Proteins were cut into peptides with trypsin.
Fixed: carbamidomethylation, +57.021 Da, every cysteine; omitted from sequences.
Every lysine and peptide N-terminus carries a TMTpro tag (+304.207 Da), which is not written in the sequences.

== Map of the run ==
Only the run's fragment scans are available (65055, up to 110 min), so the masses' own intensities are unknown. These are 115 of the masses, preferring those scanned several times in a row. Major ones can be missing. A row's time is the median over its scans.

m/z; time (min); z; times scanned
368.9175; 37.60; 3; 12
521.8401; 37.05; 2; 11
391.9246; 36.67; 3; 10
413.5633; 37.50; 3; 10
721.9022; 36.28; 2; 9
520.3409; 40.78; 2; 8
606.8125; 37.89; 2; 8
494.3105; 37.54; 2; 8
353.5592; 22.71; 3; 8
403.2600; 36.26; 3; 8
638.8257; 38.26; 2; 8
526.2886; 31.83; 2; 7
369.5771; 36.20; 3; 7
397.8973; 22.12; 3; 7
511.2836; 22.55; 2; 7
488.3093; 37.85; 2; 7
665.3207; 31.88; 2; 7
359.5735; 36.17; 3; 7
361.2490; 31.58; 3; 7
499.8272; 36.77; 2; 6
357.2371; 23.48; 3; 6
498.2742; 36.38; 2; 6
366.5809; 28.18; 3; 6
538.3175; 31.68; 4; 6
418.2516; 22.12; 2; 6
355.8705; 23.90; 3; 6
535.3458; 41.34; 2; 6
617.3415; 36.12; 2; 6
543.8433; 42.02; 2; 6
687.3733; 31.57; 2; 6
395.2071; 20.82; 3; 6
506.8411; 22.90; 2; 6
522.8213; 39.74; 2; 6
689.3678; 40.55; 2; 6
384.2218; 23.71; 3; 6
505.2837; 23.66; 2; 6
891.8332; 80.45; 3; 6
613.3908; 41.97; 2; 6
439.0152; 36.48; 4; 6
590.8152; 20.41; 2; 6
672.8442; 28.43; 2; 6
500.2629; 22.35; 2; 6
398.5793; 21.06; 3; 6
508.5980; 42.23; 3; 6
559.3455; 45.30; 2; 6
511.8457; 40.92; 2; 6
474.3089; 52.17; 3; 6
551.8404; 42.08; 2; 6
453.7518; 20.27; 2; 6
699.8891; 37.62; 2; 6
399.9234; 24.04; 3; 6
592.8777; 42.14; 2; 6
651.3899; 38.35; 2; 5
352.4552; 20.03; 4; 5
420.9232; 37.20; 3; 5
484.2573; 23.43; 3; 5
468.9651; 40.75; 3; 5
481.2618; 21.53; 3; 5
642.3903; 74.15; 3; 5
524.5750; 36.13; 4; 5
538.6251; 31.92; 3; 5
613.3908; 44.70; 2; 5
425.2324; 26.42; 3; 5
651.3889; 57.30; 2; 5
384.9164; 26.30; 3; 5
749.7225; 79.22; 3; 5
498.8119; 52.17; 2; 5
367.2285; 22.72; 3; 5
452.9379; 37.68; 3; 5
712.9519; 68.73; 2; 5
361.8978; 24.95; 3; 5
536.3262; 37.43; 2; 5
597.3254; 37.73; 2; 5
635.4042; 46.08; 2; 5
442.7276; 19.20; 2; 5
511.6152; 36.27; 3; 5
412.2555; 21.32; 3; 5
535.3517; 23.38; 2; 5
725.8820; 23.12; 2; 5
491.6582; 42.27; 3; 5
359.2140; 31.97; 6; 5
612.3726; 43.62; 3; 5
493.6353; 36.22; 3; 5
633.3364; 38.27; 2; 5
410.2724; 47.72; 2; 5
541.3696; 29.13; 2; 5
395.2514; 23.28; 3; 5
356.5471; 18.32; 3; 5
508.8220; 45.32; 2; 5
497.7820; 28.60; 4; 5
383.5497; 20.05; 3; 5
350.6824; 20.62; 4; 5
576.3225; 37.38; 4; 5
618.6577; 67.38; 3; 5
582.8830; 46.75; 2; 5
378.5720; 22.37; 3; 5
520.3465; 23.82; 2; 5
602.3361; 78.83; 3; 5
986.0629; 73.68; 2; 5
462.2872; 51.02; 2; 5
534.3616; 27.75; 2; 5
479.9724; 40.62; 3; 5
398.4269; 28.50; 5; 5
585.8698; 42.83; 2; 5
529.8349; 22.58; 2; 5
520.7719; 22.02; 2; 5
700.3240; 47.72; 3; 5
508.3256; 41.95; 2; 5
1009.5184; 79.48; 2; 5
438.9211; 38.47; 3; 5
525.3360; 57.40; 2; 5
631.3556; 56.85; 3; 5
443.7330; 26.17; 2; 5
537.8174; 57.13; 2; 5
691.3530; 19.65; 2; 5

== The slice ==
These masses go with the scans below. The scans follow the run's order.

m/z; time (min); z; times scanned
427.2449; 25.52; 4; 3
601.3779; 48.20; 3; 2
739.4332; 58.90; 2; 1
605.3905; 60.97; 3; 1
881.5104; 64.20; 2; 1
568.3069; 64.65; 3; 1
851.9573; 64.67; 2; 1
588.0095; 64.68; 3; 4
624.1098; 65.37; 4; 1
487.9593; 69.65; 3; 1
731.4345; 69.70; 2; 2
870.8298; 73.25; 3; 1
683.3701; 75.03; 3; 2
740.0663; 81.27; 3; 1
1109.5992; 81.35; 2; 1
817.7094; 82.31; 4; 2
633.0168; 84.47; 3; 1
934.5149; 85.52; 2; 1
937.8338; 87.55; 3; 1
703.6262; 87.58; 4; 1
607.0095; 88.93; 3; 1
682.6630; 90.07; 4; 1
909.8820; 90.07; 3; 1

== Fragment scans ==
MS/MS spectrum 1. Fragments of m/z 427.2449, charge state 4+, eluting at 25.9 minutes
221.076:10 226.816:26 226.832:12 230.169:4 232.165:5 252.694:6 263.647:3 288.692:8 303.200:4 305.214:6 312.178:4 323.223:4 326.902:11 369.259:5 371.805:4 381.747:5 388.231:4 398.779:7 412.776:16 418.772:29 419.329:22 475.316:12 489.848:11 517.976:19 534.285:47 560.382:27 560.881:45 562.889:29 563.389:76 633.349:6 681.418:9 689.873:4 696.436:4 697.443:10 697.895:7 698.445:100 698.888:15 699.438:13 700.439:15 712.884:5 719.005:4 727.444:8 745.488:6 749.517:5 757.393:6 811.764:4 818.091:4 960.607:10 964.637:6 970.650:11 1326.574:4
Fragment ions: nothing assigned
Best match: no confident match

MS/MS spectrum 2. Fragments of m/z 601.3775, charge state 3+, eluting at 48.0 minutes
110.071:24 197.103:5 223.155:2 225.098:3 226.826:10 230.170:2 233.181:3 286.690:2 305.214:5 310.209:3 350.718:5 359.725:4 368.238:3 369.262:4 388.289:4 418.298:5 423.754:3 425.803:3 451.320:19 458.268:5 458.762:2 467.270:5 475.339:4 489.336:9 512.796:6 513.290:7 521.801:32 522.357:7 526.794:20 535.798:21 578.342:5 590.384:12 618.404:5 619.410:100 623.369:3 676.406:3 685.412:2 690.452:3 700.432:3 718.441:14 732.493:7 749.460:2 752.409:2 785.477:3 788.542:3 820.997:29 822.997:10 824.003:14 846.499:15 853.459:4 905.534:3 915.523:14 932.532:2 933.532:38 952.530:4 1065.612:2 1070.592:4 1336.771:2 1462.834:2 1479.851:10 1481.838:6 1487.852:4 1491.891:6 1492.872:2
Fragment ions: whole tag = 305.21, b1^2 = 369.26, b2^2 = 425.80, y1 = 451.32, b3^2 = 475.34, b5^2 = 590.38, y3 = 623.37, b7^2 = 676.41, y4 = 752.41, y5 = 853.46, y6 = 952.53, y7 = 1065.61
Best match: KIVTEGDK
Confidence in the match: 90%
Probably mixed in: LATQQSHIPAK (3+, m/z 601.36): b2 = 489.34, y2 = 522.36, y3 = 619.41, b4 = 718.44, y4 = 732.49, b5 = 846.50, b6 = 933.53, b7 = 1070.59

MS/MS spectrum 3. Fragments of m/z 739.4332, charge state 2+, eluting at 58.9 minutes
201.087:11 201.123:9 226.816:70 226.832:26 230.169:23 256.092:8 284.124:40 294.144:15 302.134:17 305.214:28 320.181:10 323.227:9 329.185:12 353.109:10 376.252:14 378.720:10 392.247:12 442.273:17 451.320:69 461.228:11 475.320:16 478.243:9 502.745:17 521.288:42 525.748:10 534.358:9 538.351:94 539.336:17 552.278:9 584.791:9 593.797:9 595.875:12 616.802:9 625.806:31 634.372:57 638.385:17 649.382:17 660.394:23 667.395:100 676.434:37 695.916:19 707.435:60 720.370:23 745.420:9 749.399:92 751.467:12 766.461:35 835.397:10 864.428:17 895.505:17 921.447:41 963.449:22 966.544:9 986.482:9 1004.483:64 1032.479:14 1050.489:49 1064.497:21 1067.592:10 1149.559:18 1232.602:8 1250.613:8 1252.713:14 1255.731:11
Fragment ions: whole tag = 305.21, b1 = 376.25, y1 = 451.32, b2 = 475.32, y2-64 = 534.36, b3 = 638.39, precursor-64^2 = 707.44, b4 = 751.47
Best match: AVYLEM(ox)K
Confidence in the match: 90%

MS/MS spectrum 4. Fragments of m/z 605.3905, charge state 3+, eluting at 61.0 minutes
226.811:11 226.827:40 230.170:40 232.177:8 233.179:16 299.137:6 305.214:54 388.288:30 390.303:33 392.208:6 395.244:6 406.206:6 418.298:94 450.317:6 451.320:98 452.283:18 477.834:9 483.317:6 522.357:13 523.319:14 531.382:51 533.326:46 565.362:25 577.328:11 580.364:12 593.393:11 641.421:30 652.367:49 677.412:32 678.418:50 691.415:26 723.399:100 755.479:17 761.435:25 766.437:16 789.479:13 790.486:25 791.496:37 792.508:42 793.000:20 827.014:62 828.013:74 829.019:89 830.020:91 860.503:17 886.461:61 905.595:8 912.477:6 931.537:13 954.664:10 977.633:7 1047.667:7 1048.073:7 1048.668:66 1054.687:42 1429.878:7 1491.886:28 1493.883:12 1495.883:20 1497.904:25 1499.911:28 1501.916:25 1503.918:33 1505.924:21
Fragment ions: whole tag = 305.21, a1 = 390.30, b1 = 418.30, y1 = 451.32, y3^2 = 477.83, b2 = 533.33, y6^2 = 641.42, b4 = 761.44, b5 = 860.50, b6 = 931.54, y3 = 954.66
Best match: LDVEVAKK
Confidence in the match: 99%

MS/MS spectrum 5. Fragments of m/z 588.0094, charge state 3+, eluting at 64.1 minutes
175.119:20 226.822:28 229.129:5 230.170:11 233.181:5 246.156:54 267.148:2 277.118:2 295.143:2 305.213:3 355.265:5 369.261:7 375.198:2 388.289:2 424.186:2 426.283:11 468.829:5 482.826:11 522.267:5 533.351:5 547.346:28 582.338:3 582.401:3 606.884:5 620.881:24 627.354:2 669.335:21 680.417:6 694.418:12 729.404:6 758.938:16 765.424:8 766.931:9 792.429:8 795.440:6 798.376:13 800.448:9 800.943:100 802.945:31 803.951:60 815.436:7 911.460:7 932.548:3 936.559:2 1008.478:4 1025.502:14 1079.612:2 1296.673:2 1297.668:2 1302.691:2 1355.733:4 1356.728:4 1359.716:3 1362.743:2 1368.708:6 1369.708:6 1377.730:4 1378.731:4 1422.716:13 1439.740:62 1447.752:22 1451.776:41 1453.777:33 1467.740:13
Fragment ions: y1 = 175.12, y2-17 = 229.13, y2 = 246.16, whole tag = 305.21, b1^2 = 369.26, y3 = 375.20, int EFF = 424.19, b2^2 = 426.28, b3^2 = 482.83, y4 = 522.27, b4^2 = 547.35, precursor-17^3 = 582.34, b5^2 = 620.88, y5 = 669.34, b6^2 = 694.42, b7^2 = 758.94, y6 = 798.38, y7 = 911.46, y8-17 = 1008.48, y8 = 1025.50
Best match: KNIEFFEAR
Confidence in the match: 99%

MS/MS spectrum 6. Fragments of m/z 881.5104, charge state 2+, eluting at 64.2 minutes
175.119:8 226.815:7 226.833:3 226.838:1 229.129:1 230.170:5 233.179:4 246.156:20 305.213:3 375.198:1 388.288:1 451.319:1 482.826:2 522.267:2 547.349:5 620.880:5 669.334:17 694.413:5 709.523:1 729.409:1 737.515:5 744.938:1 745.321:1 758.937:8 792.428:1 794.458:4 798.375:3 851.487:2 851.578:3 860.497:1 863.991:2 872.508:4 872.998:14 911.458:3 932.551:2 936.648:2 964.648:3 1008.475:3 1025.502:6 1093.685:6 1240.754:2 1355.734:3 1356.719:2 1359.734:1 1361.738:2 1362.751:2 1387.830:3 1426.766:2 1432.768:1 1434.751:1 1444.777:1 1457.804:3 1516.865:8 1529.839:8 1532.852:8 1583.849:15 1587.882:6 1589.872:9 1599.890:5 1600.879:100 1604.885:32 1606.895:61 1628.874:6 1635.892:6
The same neutral mass as scan 5, at another charge and at about the same time. The peaks in common include that scan's y1, y2, y3, y4, y5, y6, y7 and y8.
Fragment ions: y1 = 175.12, y2-17 = 229.13, y2 = 246.16, whole tag = 305.21, y3 = 375.20, y4 = 522.27, b4^2 = 547.35, b5^2 = 620.88, y5 = 669.33, b6^2 = 694.41, a1 = 709.52, b1 = 737.52, b7^2 = 758.94, b8^2 = 794.46, y6 = 798.38, precursor-18^2 = 872.51, precursor-17^2 = 873.00, y7 = 911.46, a3 = 936.65, b3 = 964.65, y8-17 = 1008.48, y8 = 1025.50, b4 = 1093.69, b5 = 1240.75, b6 = 1387.83, b7 = 1516.87
Best match: KNIEFFEAR
Confidence in the match: 99%

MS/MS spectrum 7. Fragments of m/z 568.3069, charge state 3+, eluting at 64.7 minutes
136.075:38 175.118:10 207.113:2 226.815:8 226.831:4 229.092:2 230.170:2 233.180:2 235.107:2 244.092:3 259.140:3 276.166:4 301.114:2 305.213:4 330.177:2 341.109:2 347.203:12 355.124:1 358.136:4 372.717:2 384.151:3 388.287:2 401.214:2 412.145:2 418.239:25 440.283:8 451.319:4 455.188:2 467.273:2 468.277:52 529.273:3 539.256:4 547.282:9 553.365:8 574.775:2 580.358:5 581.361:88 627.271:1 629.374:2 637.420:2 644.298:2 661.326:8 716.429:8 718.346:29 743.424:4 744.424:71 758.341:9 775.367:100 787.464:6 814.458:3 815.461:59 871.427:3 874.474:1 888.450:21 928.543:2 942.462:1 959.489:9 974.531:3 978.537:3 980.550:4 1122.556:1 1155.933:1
Fragment ions: immonium Y = 136.08, y1 = 175.12, int YA-28 = 207.11, int GGN = 229.09, int YA = 235.11, int NE = 244.09, y2-17 = 259.14, y2 = 276.17, int GNE = 301.11, whole tag = 305.21, y3-17 = 330.18, y3 = 347.20, int GGNE = 358.14, y4-17 = 401.21, y4 = 418.24, a1 = 440.28, b1 = 468.28, y5-18 = 529.27, y5 = 547.28, a2 = 553.37, b2 = 581.36, y6-17 = 644.30, y6 = 661.33, a3 = 716.43, y7 = 718.35, b3 = 744.42, y8-17 = 758.34, y8 = 775.37, a4 = 787.46, b4 = 815.46, y9-17 = 871.43, y9 = 888.45, b5 = 928.54, y10-17 = 942.46, y10 = 959.49, y11 = 1122.56
Best match: YIYALGGNEAATR
Confidence in the match: 99%

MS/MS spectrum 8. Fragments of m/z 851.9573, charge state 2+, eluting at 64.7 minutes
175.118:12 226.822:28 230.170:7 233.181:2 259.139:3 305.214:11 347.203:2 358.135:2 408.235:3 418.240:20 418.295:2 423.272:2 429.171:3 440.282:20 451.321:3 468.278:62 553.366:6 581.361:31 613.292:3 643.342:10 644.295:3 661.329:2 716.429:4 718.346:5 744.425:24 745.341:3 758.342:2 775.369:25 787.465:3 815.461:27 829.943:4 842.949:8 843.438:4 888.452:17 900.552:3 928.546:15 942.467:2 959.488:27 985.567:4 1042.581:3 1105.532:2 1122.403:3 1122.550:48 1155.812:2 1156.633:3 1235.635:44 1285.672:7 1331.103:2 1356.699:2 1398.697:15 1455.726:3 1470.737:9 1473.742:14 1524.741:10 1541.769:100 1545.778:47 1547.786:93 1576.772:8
Same neutral mass as scan 7, at another charge and at about the same time. Recurring here: that scan's y3, y4, y6, y7, y8, y9, y10 and y11.
Fragment ions: y1 = 175.12, y2-17 = 259.14, whole tag = 305.21, y3 = 347.20, int GGNE = 358.14, y4 = 418.24, a1 = 440.28, b1 = 468.28, a2 = 553.37, b2 = 581.36, y6-17 = 644.30, y6 = 661.33, a3 = 716.43, y7 = 718.35, b3 = 744.43, y8-17 = 758.34, y8 = 775.37, a4 = 787.47, b4 = 815.46, precursor-18^2 = 842.95, precursor-17^2 = 843.44, y9 = 888.45, a5 = 900.55, b5 = 928.55, y10-17 = 942.47, y10 = 959.49, b6 = 985.57, b7 = 1042.58, y11-17 = 1105.53, y11 = 1122.55, b8 = 1156.63, y12 = 1235.64, b9 = 1285.67, b10 = 1356.70
Best match: YIYALGGNEAATR
Confidence in the match: 99%

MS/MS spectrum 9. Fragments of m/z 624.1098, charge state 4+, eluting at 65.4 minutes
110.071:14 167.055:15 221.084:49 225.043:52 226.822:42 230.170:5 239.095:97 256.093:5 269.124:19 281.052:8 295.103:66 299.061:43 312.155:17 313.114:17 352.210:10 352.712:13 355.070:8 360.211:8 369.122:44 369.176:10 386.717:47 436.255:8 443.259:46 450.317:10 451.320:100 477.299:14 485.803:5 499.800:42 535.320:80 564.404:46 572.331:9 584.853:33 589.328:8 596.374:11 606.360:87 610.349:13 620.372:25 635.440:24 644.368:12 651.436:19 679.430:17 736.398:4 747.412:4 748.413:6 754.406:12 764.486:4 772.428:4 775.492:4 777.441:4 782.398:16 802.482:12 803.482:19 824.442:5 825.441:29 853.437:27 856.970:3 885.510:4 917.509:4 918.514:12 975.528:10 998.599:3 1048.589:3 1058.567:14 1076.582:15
Fragment ions: immonium H = 110.07, b4^2 = 386.72, b5^2 = 443.26, y1 = 451.32, b6^2 = 499.80, b7^2 = 535.32, y2 = 564.40, b8^2 = 584.85, b9^2 = 620.37, y3 = 635.44, b3 = 644.37, y13^2 = 748.41, y4 = 764.49, b4 = 772.43, b13-18^2 = 777.44, b5 = 885.51, b6 = 998.60
Best match: TTHQLLAVASSTGGTEALK
Confidence in the match: 65%
Other possibilities: TTHQLIAVASSTGGTEALK (35%)

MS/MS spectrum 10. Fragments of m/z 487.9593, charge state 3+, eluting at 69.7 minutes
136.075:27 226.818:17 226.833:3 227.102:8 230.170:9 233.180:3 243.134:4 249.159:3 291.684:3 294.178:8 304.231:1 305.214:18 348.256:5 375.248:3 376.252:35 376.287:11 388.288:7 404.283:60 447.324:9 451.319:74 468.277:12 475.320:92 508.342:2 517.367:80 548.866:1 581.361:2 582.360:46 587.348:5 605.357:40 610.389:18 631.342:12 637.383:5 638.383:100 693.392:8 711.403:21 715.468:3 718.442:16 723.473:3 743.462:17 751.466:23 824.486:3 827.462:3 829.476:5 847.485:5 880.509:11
Relative to scan 3, this peptide measures about 16.00 Da lighter. Shared peaks include scan 3's b1, b2, b3, b4 and y1.
Fragment ions: immonium Y = 136.08, int LE = 243.13, y2^2 = 291.68, whole tag = 305.21, a1 = 348.26, b1 = 376.25, a2 = 447.32, y1 = 451.32, b2 = 475.32, y2 = 582.36, a3 = 610.39, b3 = 638.38, y3-18 = 693.39, y3 = 711.40, a4 = 723.47, b4 = 751.47, y4 = 824.49, b5 = 880.51
Best match: AVYLEMK
Confidence in the match: 99%

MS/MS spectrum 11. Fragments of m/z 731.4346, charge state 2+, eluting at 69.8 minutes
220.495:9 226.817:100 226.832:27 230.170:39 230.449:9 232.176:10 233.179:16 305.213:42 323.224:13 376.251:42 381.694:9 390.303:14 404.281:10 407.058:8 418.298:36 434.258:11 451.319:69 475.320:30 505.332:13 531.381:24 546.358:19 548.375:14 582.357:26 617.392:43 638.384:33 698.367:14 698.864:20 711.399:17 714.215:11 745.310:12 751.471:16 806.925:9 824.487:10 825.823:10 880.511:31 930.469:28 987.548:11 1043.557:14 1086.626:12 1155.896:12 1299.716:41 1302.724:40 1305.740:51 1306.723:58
The same neutral mass as scan 10, in a different charge state and at about the same time. Shared peaks include scan 10's b2, b3, b4, b5, y1, y2, y3 and y4.
Fragment ions: whole tag = 305.21, b1 = 376.25, y1 = 451.32, b2 = 475.32, y2 = 582.36, b3 = 638.38, y3 = 711.40, b4 = 751.47, y4 = 824.49, b5 = 880.51, y5 = 987.55, y6 = 1086.63
Best match: AVYLEMK
Confidence in the match: 99%

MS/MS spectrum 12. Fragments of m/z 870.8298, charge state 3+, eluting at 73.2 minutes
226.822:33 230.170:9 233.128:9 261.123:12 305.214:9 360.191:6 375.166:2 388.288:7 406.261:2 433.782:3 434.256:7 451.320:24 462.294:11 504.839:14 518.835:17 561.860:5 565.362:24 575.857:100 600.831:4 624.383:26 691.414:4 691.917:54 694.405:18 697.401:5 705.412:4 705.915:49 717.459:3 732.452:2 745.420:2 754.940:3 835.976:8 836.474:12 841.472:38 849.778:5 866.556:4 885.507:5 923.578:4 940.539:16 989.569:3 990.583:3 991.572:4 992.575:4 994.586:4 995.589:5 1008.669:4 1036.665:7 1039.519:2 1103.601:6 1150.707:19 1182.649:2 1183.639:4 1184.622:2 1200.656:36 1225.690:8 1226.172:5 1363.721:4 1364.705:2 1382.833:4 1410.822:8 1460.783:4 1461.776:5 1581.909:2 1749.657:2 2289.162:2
Fragment ions: int PY-28 = 233.13, int PY = 261.12, whole tag = 305.21, int PYV = 360.19, int NPY = 375.17, a1 = 406.26, b2^2 = 433.78, b1 = 434.26, y1 = 451.32, b3^2 = 462.29, b4^2 = 518.84, y2 = 565.36, b5^2 = 575.86, y7^2 = 600.83, b6^2 = 624.38, y3 = 694.41, b7-17^2 = 697.40, b7^2 = 705.92, int KGIN = 717.46, b9^2 = 835.98, b9^2+i = 836.47, y4 = 841.47, b2 = 866.56, b10^2 = 885.51, b3 = 923.58, y5 = 940.54, a4 = 1008.67, b4 = 1036.67, y6 = 1103.60, b5 = 1150.71, y7-18 = 1182.65, y7-17 = 1183.64, y7 = 1200.66, y8 = 1363.72, a7 = 1382.83, b7 = 1410.82, y9 = 1460.78, y9+i = 1461.78
Best match: EKGINPYPYVFENK
Confidence in the match: 99%

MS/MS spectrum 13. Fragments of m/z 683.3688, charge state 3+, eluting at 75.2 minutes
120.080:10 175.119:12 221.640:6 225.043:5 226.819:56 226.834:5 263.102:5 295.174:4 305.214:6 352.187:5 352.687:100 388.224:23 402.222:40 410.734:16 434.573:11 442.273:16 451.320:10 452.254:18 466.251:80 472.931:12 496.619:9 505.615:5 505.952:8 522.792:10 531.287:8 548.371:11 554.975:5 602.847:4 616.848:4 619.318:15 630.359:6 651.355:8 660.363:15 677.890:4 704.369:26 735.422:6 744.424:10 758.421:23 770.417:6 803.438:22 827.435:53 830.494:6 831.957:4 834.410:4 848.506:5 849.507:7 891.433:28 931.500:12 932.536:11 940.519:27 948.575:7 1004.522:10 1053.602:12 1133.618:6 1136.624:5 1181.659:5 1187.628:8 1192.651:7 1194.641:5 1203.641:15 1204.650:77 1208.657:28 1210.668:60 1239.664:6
Fragment ions: immonium F = 120.08, y1 = 175.12, b1^2 = 221.64, b2^2 = 295.17, whole tag = 305.21, b3^2 = 352.69, b4^2 = 402.22, b1 = 442.27, b5^2 = 466.25, b6^2 = 522.79, y4 = 531.29, y5 = 630.36, b3 = 704.37, y7-64 = 770.42, b4 = 803.44, y8-64 = 827.44, y7 = 834.41, y8 = 891.43, b5 = 931.50, y9-64 = 940.52, y9 = 1004.52, y10-64 = 1053.60, y11-64 = 1181.66
Best match: HFDVQLLGGM(ox)VLNER
Confidence in the match: 99%

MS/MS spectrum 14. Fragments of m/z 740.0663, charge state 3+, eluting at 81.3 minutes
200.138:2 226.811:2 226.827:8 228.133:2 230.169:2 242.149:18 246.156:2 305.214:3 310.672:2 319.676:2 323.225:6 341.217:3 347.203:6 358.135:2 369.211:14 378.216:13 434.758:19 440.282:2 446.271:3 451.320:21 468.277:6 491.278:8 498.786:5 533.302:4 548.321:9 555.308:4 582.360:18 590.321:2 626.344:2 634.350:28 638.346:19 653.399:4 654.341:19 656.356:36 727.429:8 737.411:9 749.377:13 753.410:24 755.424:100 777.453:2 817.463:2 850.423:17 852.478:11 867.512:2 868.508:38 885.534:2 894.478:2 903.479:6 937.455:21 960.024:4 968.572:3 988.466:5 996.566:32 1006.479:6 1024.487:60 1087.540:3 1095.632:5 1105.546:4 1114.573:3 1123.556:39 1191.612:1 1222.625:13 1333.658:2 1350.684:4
Fragment ions: int QV-28 = 200.14, int QV = 228.13, int LQ = 242.15, y2 = 246.16, whole tag = 305.21, int VLQ = 341.22, y3 = 347.20, a1 = 440.28, y4 = 446.27, b1 = 468.28, y5 = 533.30, b2 = 555.31, y6 = 634.35, b3-18 = 638.35, b3 = 656.36, a4 = 727.43, b4-18 = 737.41, y7 = 749.38, b4 = 755.42, y8 = 850.42, b5 = 868.51, y9 = 937.46, a6 = 968.57, b6 = 996.57, y10-18 = 1006.48, y10 = 1024.49, b7 = 1095.63, y11-18 = 1105.55, y11 = 1123.56, y12 = 1222.63, y13-17 = 1333.66, y13 = 1350.68
Best match: YSTVLQVVSSTDTSVTAR
Confidence in the match: 99%

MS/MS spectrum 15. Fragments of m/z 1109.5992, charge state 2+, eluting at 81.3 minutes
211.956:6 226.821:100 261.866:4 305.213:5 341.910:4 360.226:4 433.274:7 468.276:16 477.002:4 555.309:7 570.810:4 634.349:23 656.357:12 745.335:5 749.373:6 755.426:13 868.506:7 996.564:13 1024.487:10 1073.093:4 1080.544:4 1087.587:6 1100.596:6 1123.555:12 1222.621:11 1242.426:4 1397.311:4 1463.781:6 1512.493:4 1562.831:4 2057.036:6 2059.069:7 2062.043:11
The same neutral mass as scan 14, at another charge and at about the same time. Shared peaks include scan 14's b4, b5, b6, y6, y7, y10, y11 and y12.
Fragment ions: whole tag = 305.21, b1 = 468.28, b2 = 555.31, y6 = 634.35, b3 = 656.36, y7 = 749.37, b4 = 755.43, b5 = 868.51, b6 = 996.56, y10 = 1024.49, precursor-18^2 = 1100.60, y11 = 1123.56, y12 = 1222.62, y15 = 1562.83
Best match: YSTVLQVVSSTDTSVTAR
Confidence in the match: 99%

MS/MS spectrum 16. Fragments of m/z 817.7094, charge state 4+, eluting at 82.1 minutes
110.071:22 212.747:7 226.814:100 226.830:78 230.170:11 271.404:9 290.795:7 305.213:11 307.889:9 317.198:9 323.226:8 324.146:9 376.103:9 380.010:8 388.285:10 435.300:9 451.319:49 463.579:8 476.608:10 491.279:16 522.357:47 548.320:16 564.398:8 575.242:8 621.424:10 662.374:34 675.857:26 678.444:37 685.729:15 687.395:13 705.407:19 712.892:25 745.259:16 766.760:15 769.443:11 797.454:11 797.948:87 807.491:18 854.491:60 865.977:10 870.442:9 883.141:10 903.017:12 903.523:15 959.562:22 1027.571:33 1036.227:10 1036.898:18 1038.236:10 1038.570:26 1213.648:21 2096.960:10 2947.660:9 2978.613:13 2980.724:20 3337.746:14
Fragment ions: immonium H = 110.07, whole tag = 305.21, int HW = 324.15, y1 = 451.32, b2 = 491.28, y2 = 522.36, b5^2 = 548.32, y3 = 621.42, b7^2 = 662.37, y9^2 = 675.86, y4 = 678.44, b14^3 = 685.73, b8^2 = 712.89, b16^3 = 766.76, b9^2 = 769.44, b10^2 = 797.95, y5 = 807.49, b11^2 = 854.49, y13^2 = 865.98, b19^3 = 883.14, b12^2 = 903.02, b12^2+i = 903.52, b13^2 = 959.56, y7 = 1027.57, y8 = 1213.65
Best match: ADGKDIDTIGIPIHWGYEGVAK
Confidence in the match: 99%

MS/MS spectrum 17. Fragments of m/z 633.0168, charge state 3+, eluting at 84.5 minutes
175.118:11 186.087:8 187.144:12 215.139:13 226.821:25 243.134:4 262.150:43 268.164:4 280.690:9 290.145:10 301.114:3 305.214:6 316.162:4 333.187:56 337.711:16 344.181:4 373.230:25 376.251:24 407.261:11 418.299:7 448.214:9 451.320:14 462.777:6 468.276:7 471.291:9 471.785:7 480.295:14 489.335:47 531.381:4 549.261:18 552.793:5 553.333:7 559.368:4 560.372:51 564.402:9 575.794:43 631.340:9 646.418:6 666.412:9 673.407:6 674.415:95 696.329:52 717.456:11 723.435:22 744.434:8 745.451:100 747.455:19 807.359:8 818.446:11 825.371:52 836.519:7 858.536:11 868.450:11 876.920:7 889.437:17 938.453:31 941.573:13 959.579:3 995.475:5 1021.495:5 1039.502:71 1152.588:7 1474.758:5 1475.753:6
Fragment ions: y1 = 175.12, int AN = 186.09, int IT-28 = 187.14, int IT = 215.14, int LE = 243.13, whole tag = 305.21, y3-17 = 316.16, y3 = 333.19, int TLE = 344.18, b1 = 376.25, y4 = 448.21, b2 = 489.34, y5 = 549.26, b3 = 560.37, a4 = 646.42, b4 = 674.42, y6 = 696.33, a5 = 717.46, b5 = 745.45, y7-18 = 807.36, y7 = 825.37, b6 = 858.54, y8 = 938.45, b7-18 = 941.57, b7 = 959.58, y9-18 = 1021.50, y9 = 1039.50, y10 = 1152.59
Best match: AIANAITLEFTDGTR
Confidence in the match: 99%

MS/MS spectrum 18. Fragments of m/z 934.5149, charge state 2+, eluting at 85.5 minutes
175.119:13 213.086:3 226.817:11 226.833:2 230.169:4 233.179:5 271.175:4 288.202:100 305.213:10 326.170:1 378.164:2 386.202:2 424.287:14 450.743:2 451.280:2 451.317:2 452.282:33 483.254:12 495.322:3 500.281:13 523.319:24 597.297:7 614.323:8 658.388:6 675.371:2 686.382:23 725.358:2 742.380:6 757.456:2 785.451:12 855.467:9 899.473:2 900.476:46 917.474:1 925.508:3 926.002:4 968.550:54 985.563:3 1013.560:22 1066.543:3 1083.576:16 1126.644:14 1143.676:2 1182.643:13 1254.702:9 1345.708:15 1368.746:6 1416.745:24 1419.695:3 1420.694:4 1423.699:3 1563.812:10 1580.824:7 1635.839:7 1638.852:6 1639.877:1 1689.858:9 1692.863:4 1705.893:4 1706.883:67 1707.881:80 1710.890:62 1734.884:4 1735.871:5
Fragment ions: y1 = 175.12, int PD = 213.09, y2-17 = 271.18, y2 = 288.20, whole tag = 305.21, int PDI = 326.17, int YVD = 378.16, y3-17 = 386.20, a1 = 424.29, b1 = 452.28, y4-17 = 483.25, a2 = 495.32, y4 = 500.28, b2 = 523.32, y5-17 = 597.30, y5 = 614.32, a3 = 658.39, b3 = 686.38, y6-17 = 725.36, y6 = 742.38, a4 = 757.46, b4 = 785.45, y7 = 855.47, b5 = 900.48, precursor-18^2 = 925.51, precursor-17^2 = 926.00, y8 = 968.55, a6 = 985.56, b6 = 1013.56, y9-17 = 1066.54, y9 = 1083.58, b7 = 1126.64, y10 = 1182.64, b8 = 1254.70, y11 = 1345.71, b9 = 1368.75, y12 = 1416.75, b11 = 1580.82
Best match: FAYVDILQNPDIR
Confidence in the match: 99%

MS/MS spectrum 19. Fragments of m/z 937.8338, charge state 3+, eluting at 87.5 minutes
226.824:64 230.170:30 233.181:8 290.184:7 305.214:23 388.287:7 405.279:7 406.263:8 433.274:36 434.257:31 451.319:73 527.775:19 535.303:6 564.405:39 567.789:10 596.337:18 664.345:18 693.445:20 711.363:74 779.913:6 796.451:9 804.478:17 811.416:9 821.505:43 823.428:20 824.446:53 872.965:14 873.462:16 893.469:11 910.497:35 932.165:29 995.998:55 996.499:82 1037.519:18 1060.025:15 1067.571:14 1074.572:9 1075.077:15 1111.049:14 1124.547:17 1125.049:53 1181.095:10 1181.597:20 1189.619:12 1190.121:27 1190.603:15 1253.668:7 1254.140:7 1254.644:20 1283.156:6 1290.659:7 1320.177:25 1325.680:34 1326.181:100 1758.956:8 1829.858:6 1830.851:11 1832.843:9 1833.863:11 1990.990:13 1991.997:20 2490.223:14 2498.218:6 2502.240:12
Fragment ions: whole tag = 305.21, a1 = 406.26, b1 = 434.26, y1 = 451.32, b6^2 = 527.78, b2 = 535.30, y2 = 564.41, b7-17^2 = 567.79, b3 = 664.35, y3 = 693.45, b10^2 = 779.91, y4-17 = 804.48, b4 = 811.42, y4 = 821.51, b11^2 = 823.43, b12^2 = 872.97, b12^2+i = 873.46, precursor-17^3 = 932.17, b14^2 = 996.00, b14^2+i = 996.50, b6-17 = 1037.52, b15^2 = 1060.03, y6 = 1067.57, y15^2 = 1074.57, y15^2+i = 1075.08, b16^2 = 1124.55, b17^2 = 1181.10, b17^2+i = 1181.60, y17^2 = 1189.62, y17^2+i = 1190.12, y8 = 1253.67, b14 = 1990.99, b14+i = 1992.00
Best match: ETEFSRPLFFSVMDQELK
Confidence in the match: 99%

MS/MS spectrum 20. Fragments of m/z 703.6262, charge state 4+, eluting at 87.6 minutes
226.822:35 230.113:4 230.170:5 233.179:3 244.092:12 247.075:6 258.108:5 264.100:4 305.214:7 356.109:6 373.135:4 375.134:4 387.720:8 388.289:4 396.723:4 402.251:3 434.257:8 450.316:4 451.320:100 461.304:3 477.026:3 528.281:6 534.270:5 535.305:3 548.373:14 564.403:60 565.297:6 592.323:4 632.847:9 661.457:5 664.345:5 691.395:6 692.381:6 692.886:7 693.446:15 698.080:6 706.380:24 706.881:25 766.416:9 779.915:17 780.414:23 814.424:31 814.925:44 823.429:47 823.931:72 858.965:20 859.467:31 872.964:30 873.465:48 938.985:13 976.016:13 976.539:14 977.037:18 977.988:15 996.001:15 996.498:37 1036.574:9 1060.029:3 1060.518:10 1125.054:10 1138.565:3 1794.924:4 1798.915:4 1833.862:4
The same neutral mass as scan 19, in a different charge state and at about the same time. Recurring here: scan 19's b10^2, b11^2, b12^2, b14^2, b15^2, y1, y2 and y3.
Fragment ions: int QE-28 = 230.11, int DQ = 244.09, int MD = 247.08, int QE = 258.11, whole tag = 305.21, int DQE = 373.14, int MDQ = 375.13, y4-18^2 = 402.25, b1 = 434.26, y1 = 451.32, b2 = 535.31, y2 = 564.40, b8^2 = 632.85, b3 = 664.35, y3 = 693.45, b9^2 = 706.38, b9^2+i = 706.88, b10^2 = 779.92, b10^2+i = 780.41, b11-18^2 = 814.42, b11-18^2+i = 814.93, b11^2 = 823.43, b11^2+i = 823.93, b12^2 = 872.96, b12^2+i = 873.47, b14^2 = 996.00, b15^2 = 1060.03
Best match: ETEFSRPLFFSVMDQELK
Confidence in the match: 99%

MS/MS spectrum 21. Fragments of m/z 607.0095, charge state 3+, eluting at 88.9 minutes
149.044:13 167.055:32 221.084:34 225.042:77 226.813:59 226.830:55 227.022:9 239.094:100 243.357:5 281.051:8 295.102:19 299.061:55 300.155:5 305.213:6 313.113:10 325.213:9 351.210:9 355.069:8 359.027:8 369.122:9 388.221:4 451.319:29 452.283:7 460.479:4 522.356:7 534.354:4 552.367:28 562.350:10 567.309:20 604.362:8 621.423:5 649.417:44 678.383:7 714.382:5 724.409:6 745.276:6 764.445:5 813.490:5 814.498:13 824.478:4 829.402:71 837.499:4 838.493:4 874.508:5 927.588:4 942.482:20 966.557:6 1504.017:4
Fragment ions: whole tag = 305.21, y3^2 = 325.21, y1 = 451.32, b1 = 452.28, y2-18 = 534.35, y2 = 552.37, b2 = 567.31, y3 = 649.42, b3 = 714.38, y4 = 764.45, b4 = 829.40, b5 = 942.48
Best match: FDFDLLDPTK
Confidence in the match: 99%

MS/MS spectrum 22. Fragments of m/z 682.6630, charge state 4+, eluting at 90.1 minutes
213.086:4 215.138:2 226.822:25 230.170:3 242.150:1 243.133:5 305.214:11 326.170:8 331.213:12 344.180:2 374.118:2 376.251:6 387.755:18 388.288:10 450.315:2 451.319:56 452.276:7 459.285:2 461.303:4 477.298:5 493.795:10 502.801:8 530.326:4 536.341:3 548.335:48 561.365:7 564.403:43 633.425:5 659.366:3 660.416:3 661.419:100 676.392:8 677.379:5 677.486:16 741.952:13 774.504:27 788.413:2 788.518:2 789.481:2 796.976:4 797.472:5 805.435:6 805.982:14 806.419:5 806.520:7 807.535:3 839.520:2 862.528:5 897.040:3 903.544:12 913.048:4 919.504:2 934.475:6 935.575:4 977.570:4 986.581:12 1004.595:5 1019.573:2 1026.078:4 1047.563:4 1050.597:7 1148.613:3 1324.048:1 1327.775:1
Fragment ions: int TL = 215.14, int LQ = 242.15, int IE = 243.13, whole tag = 305.21, int IET-18 = 326.17, int IET = 344.18, int DEE = 374.12, b1 = 376.25, y1 = 451.32, b2-18 = 459.29, b2 = 477.30, b3-18 = 530.33, b3 = 548.34, int QK = 561.37, y2 = 564.40, a4 = 633.43, int KDE-18 = 659.37, b4 = 661.42, int QKD = 676.39, int KDE = 677.38, y3 = 677.49, y7^2 = 741.95, b5 = 774.50, y4-18 = 788.52, int LQKD = 789.48, y8-18^2 = 796.98, y8-17^2 = 797.47, int QKDE = 805.44, y8^2 = 805.98, int KDEE = 806.42, b10^2 = 839.52, y9^2 = 862.53, b11^2 = 897.04, b6 = 903.54, y10^2 = 913.05, y5 = 935.58, y11^2 = 977.57, b7-18 = 986.58, b7 = 1004.60, b13^2 = 1026.08, y6 = 1050.60
Best match: ATALIETLQKDEELLK
Confidence in the match: 99%

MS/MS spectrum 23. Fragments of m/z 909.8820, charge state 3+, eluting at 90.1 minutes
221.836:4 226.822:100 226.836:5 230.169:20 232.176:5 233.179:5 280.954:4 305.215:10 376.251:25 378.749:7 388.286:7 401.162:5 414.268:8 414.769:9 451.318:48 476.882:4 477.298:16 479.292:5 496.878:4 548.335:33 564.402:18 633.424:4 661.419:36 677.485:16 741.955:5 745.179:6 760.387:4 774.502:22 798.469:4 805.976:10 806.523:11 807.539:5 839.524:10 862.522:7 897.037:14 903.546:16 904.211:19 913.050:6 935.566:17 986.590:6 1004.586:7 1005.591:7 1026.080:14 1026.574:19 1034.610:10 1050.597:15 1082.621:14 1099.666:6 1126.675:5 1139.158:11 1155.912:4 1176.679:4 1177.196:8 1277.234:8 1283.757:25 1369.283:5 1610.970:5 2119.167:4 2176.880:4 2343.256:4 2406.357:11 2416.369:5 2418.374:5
Same neutral mass as scan 22, in a different charge state and at about the same time. Shared peaks include scan 22's y2, y3, y5, y6, y7^2, y8^2, y9^2 and y10^2.
Fragment ions: whole tag = 305.22, b1 = 376.25, y1 = 451.32, b2 = 477.30, b3 = 548.34, y2 = 564.40, a4 = 633.42, b4 = 661.42, y3 = 677.49, y7^2 = 741.96, b5 = 774.50, y8^2 = 805.98, y4 = 806.52, b10^2 = 839.52, y9^2 = 862.52, b11^2 = 897.04, b6 = 903.55, precursor-17^3 = 904.21, y10^2 = 913.05, y5 = 935.57, b7-18 = 986.59, b7 = 1004.59, b7+i = 1005.59, b13^2 = 1026.08, b13^2+i = 1026.57, y6 = 1050.60, b14^2 = 1082.62, b8-18 = 1099.67, b15^2 = 1139.16, y15^2 = 1176.68, y8 = 1610.97
Best match: ATALIETLQKDEELLK
Confidence in the match: 99%

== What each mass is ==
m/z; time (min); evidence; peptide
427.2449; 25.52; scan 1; unknown
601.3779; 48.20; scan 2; KIVTEGDK
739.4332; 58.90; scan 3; AVYLEM(ox)K
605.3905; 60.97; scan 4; LDVEVAKK
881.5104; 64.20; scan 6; KNIEFFEAR
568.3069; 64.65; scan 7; YIYALGGNEAATR
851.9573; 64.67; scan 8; YIYALGGNEAATR
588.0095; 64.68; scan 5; KNIEFFEAR
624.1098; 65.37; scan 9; TTHQLLAVASSTGGTEALK (I or L uncertain)
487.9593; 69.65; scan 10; AVYLEMK
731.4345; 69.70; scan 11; AVYLEMK
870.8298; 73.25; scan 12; EKGINPYPYVFENK
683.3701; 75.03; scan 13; HFDVQLLGGM(ox)VLNER
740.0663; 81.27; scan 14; YSTVLQVVSSTDTSVTAR
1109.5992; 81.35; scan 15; YSTVLQVVSSTDTSVTAR
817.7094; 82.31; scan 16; ADGKDIDTIGIPIHWGYEGVAK
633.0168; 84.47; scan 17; AIANAITLEFTDGTR
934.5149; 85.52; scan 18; FAYVDILQNPDIR
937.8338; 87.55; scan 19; ETEFSRPLFFSVMDQELK
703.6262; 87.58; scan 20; ETEFSRPLFFSVMDQELK
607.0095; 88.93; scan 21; FDFDLLDPTK
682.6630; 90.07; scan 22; ATALIETLQKDEELLK
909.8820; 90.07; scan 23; ATALIETLQKDEELLK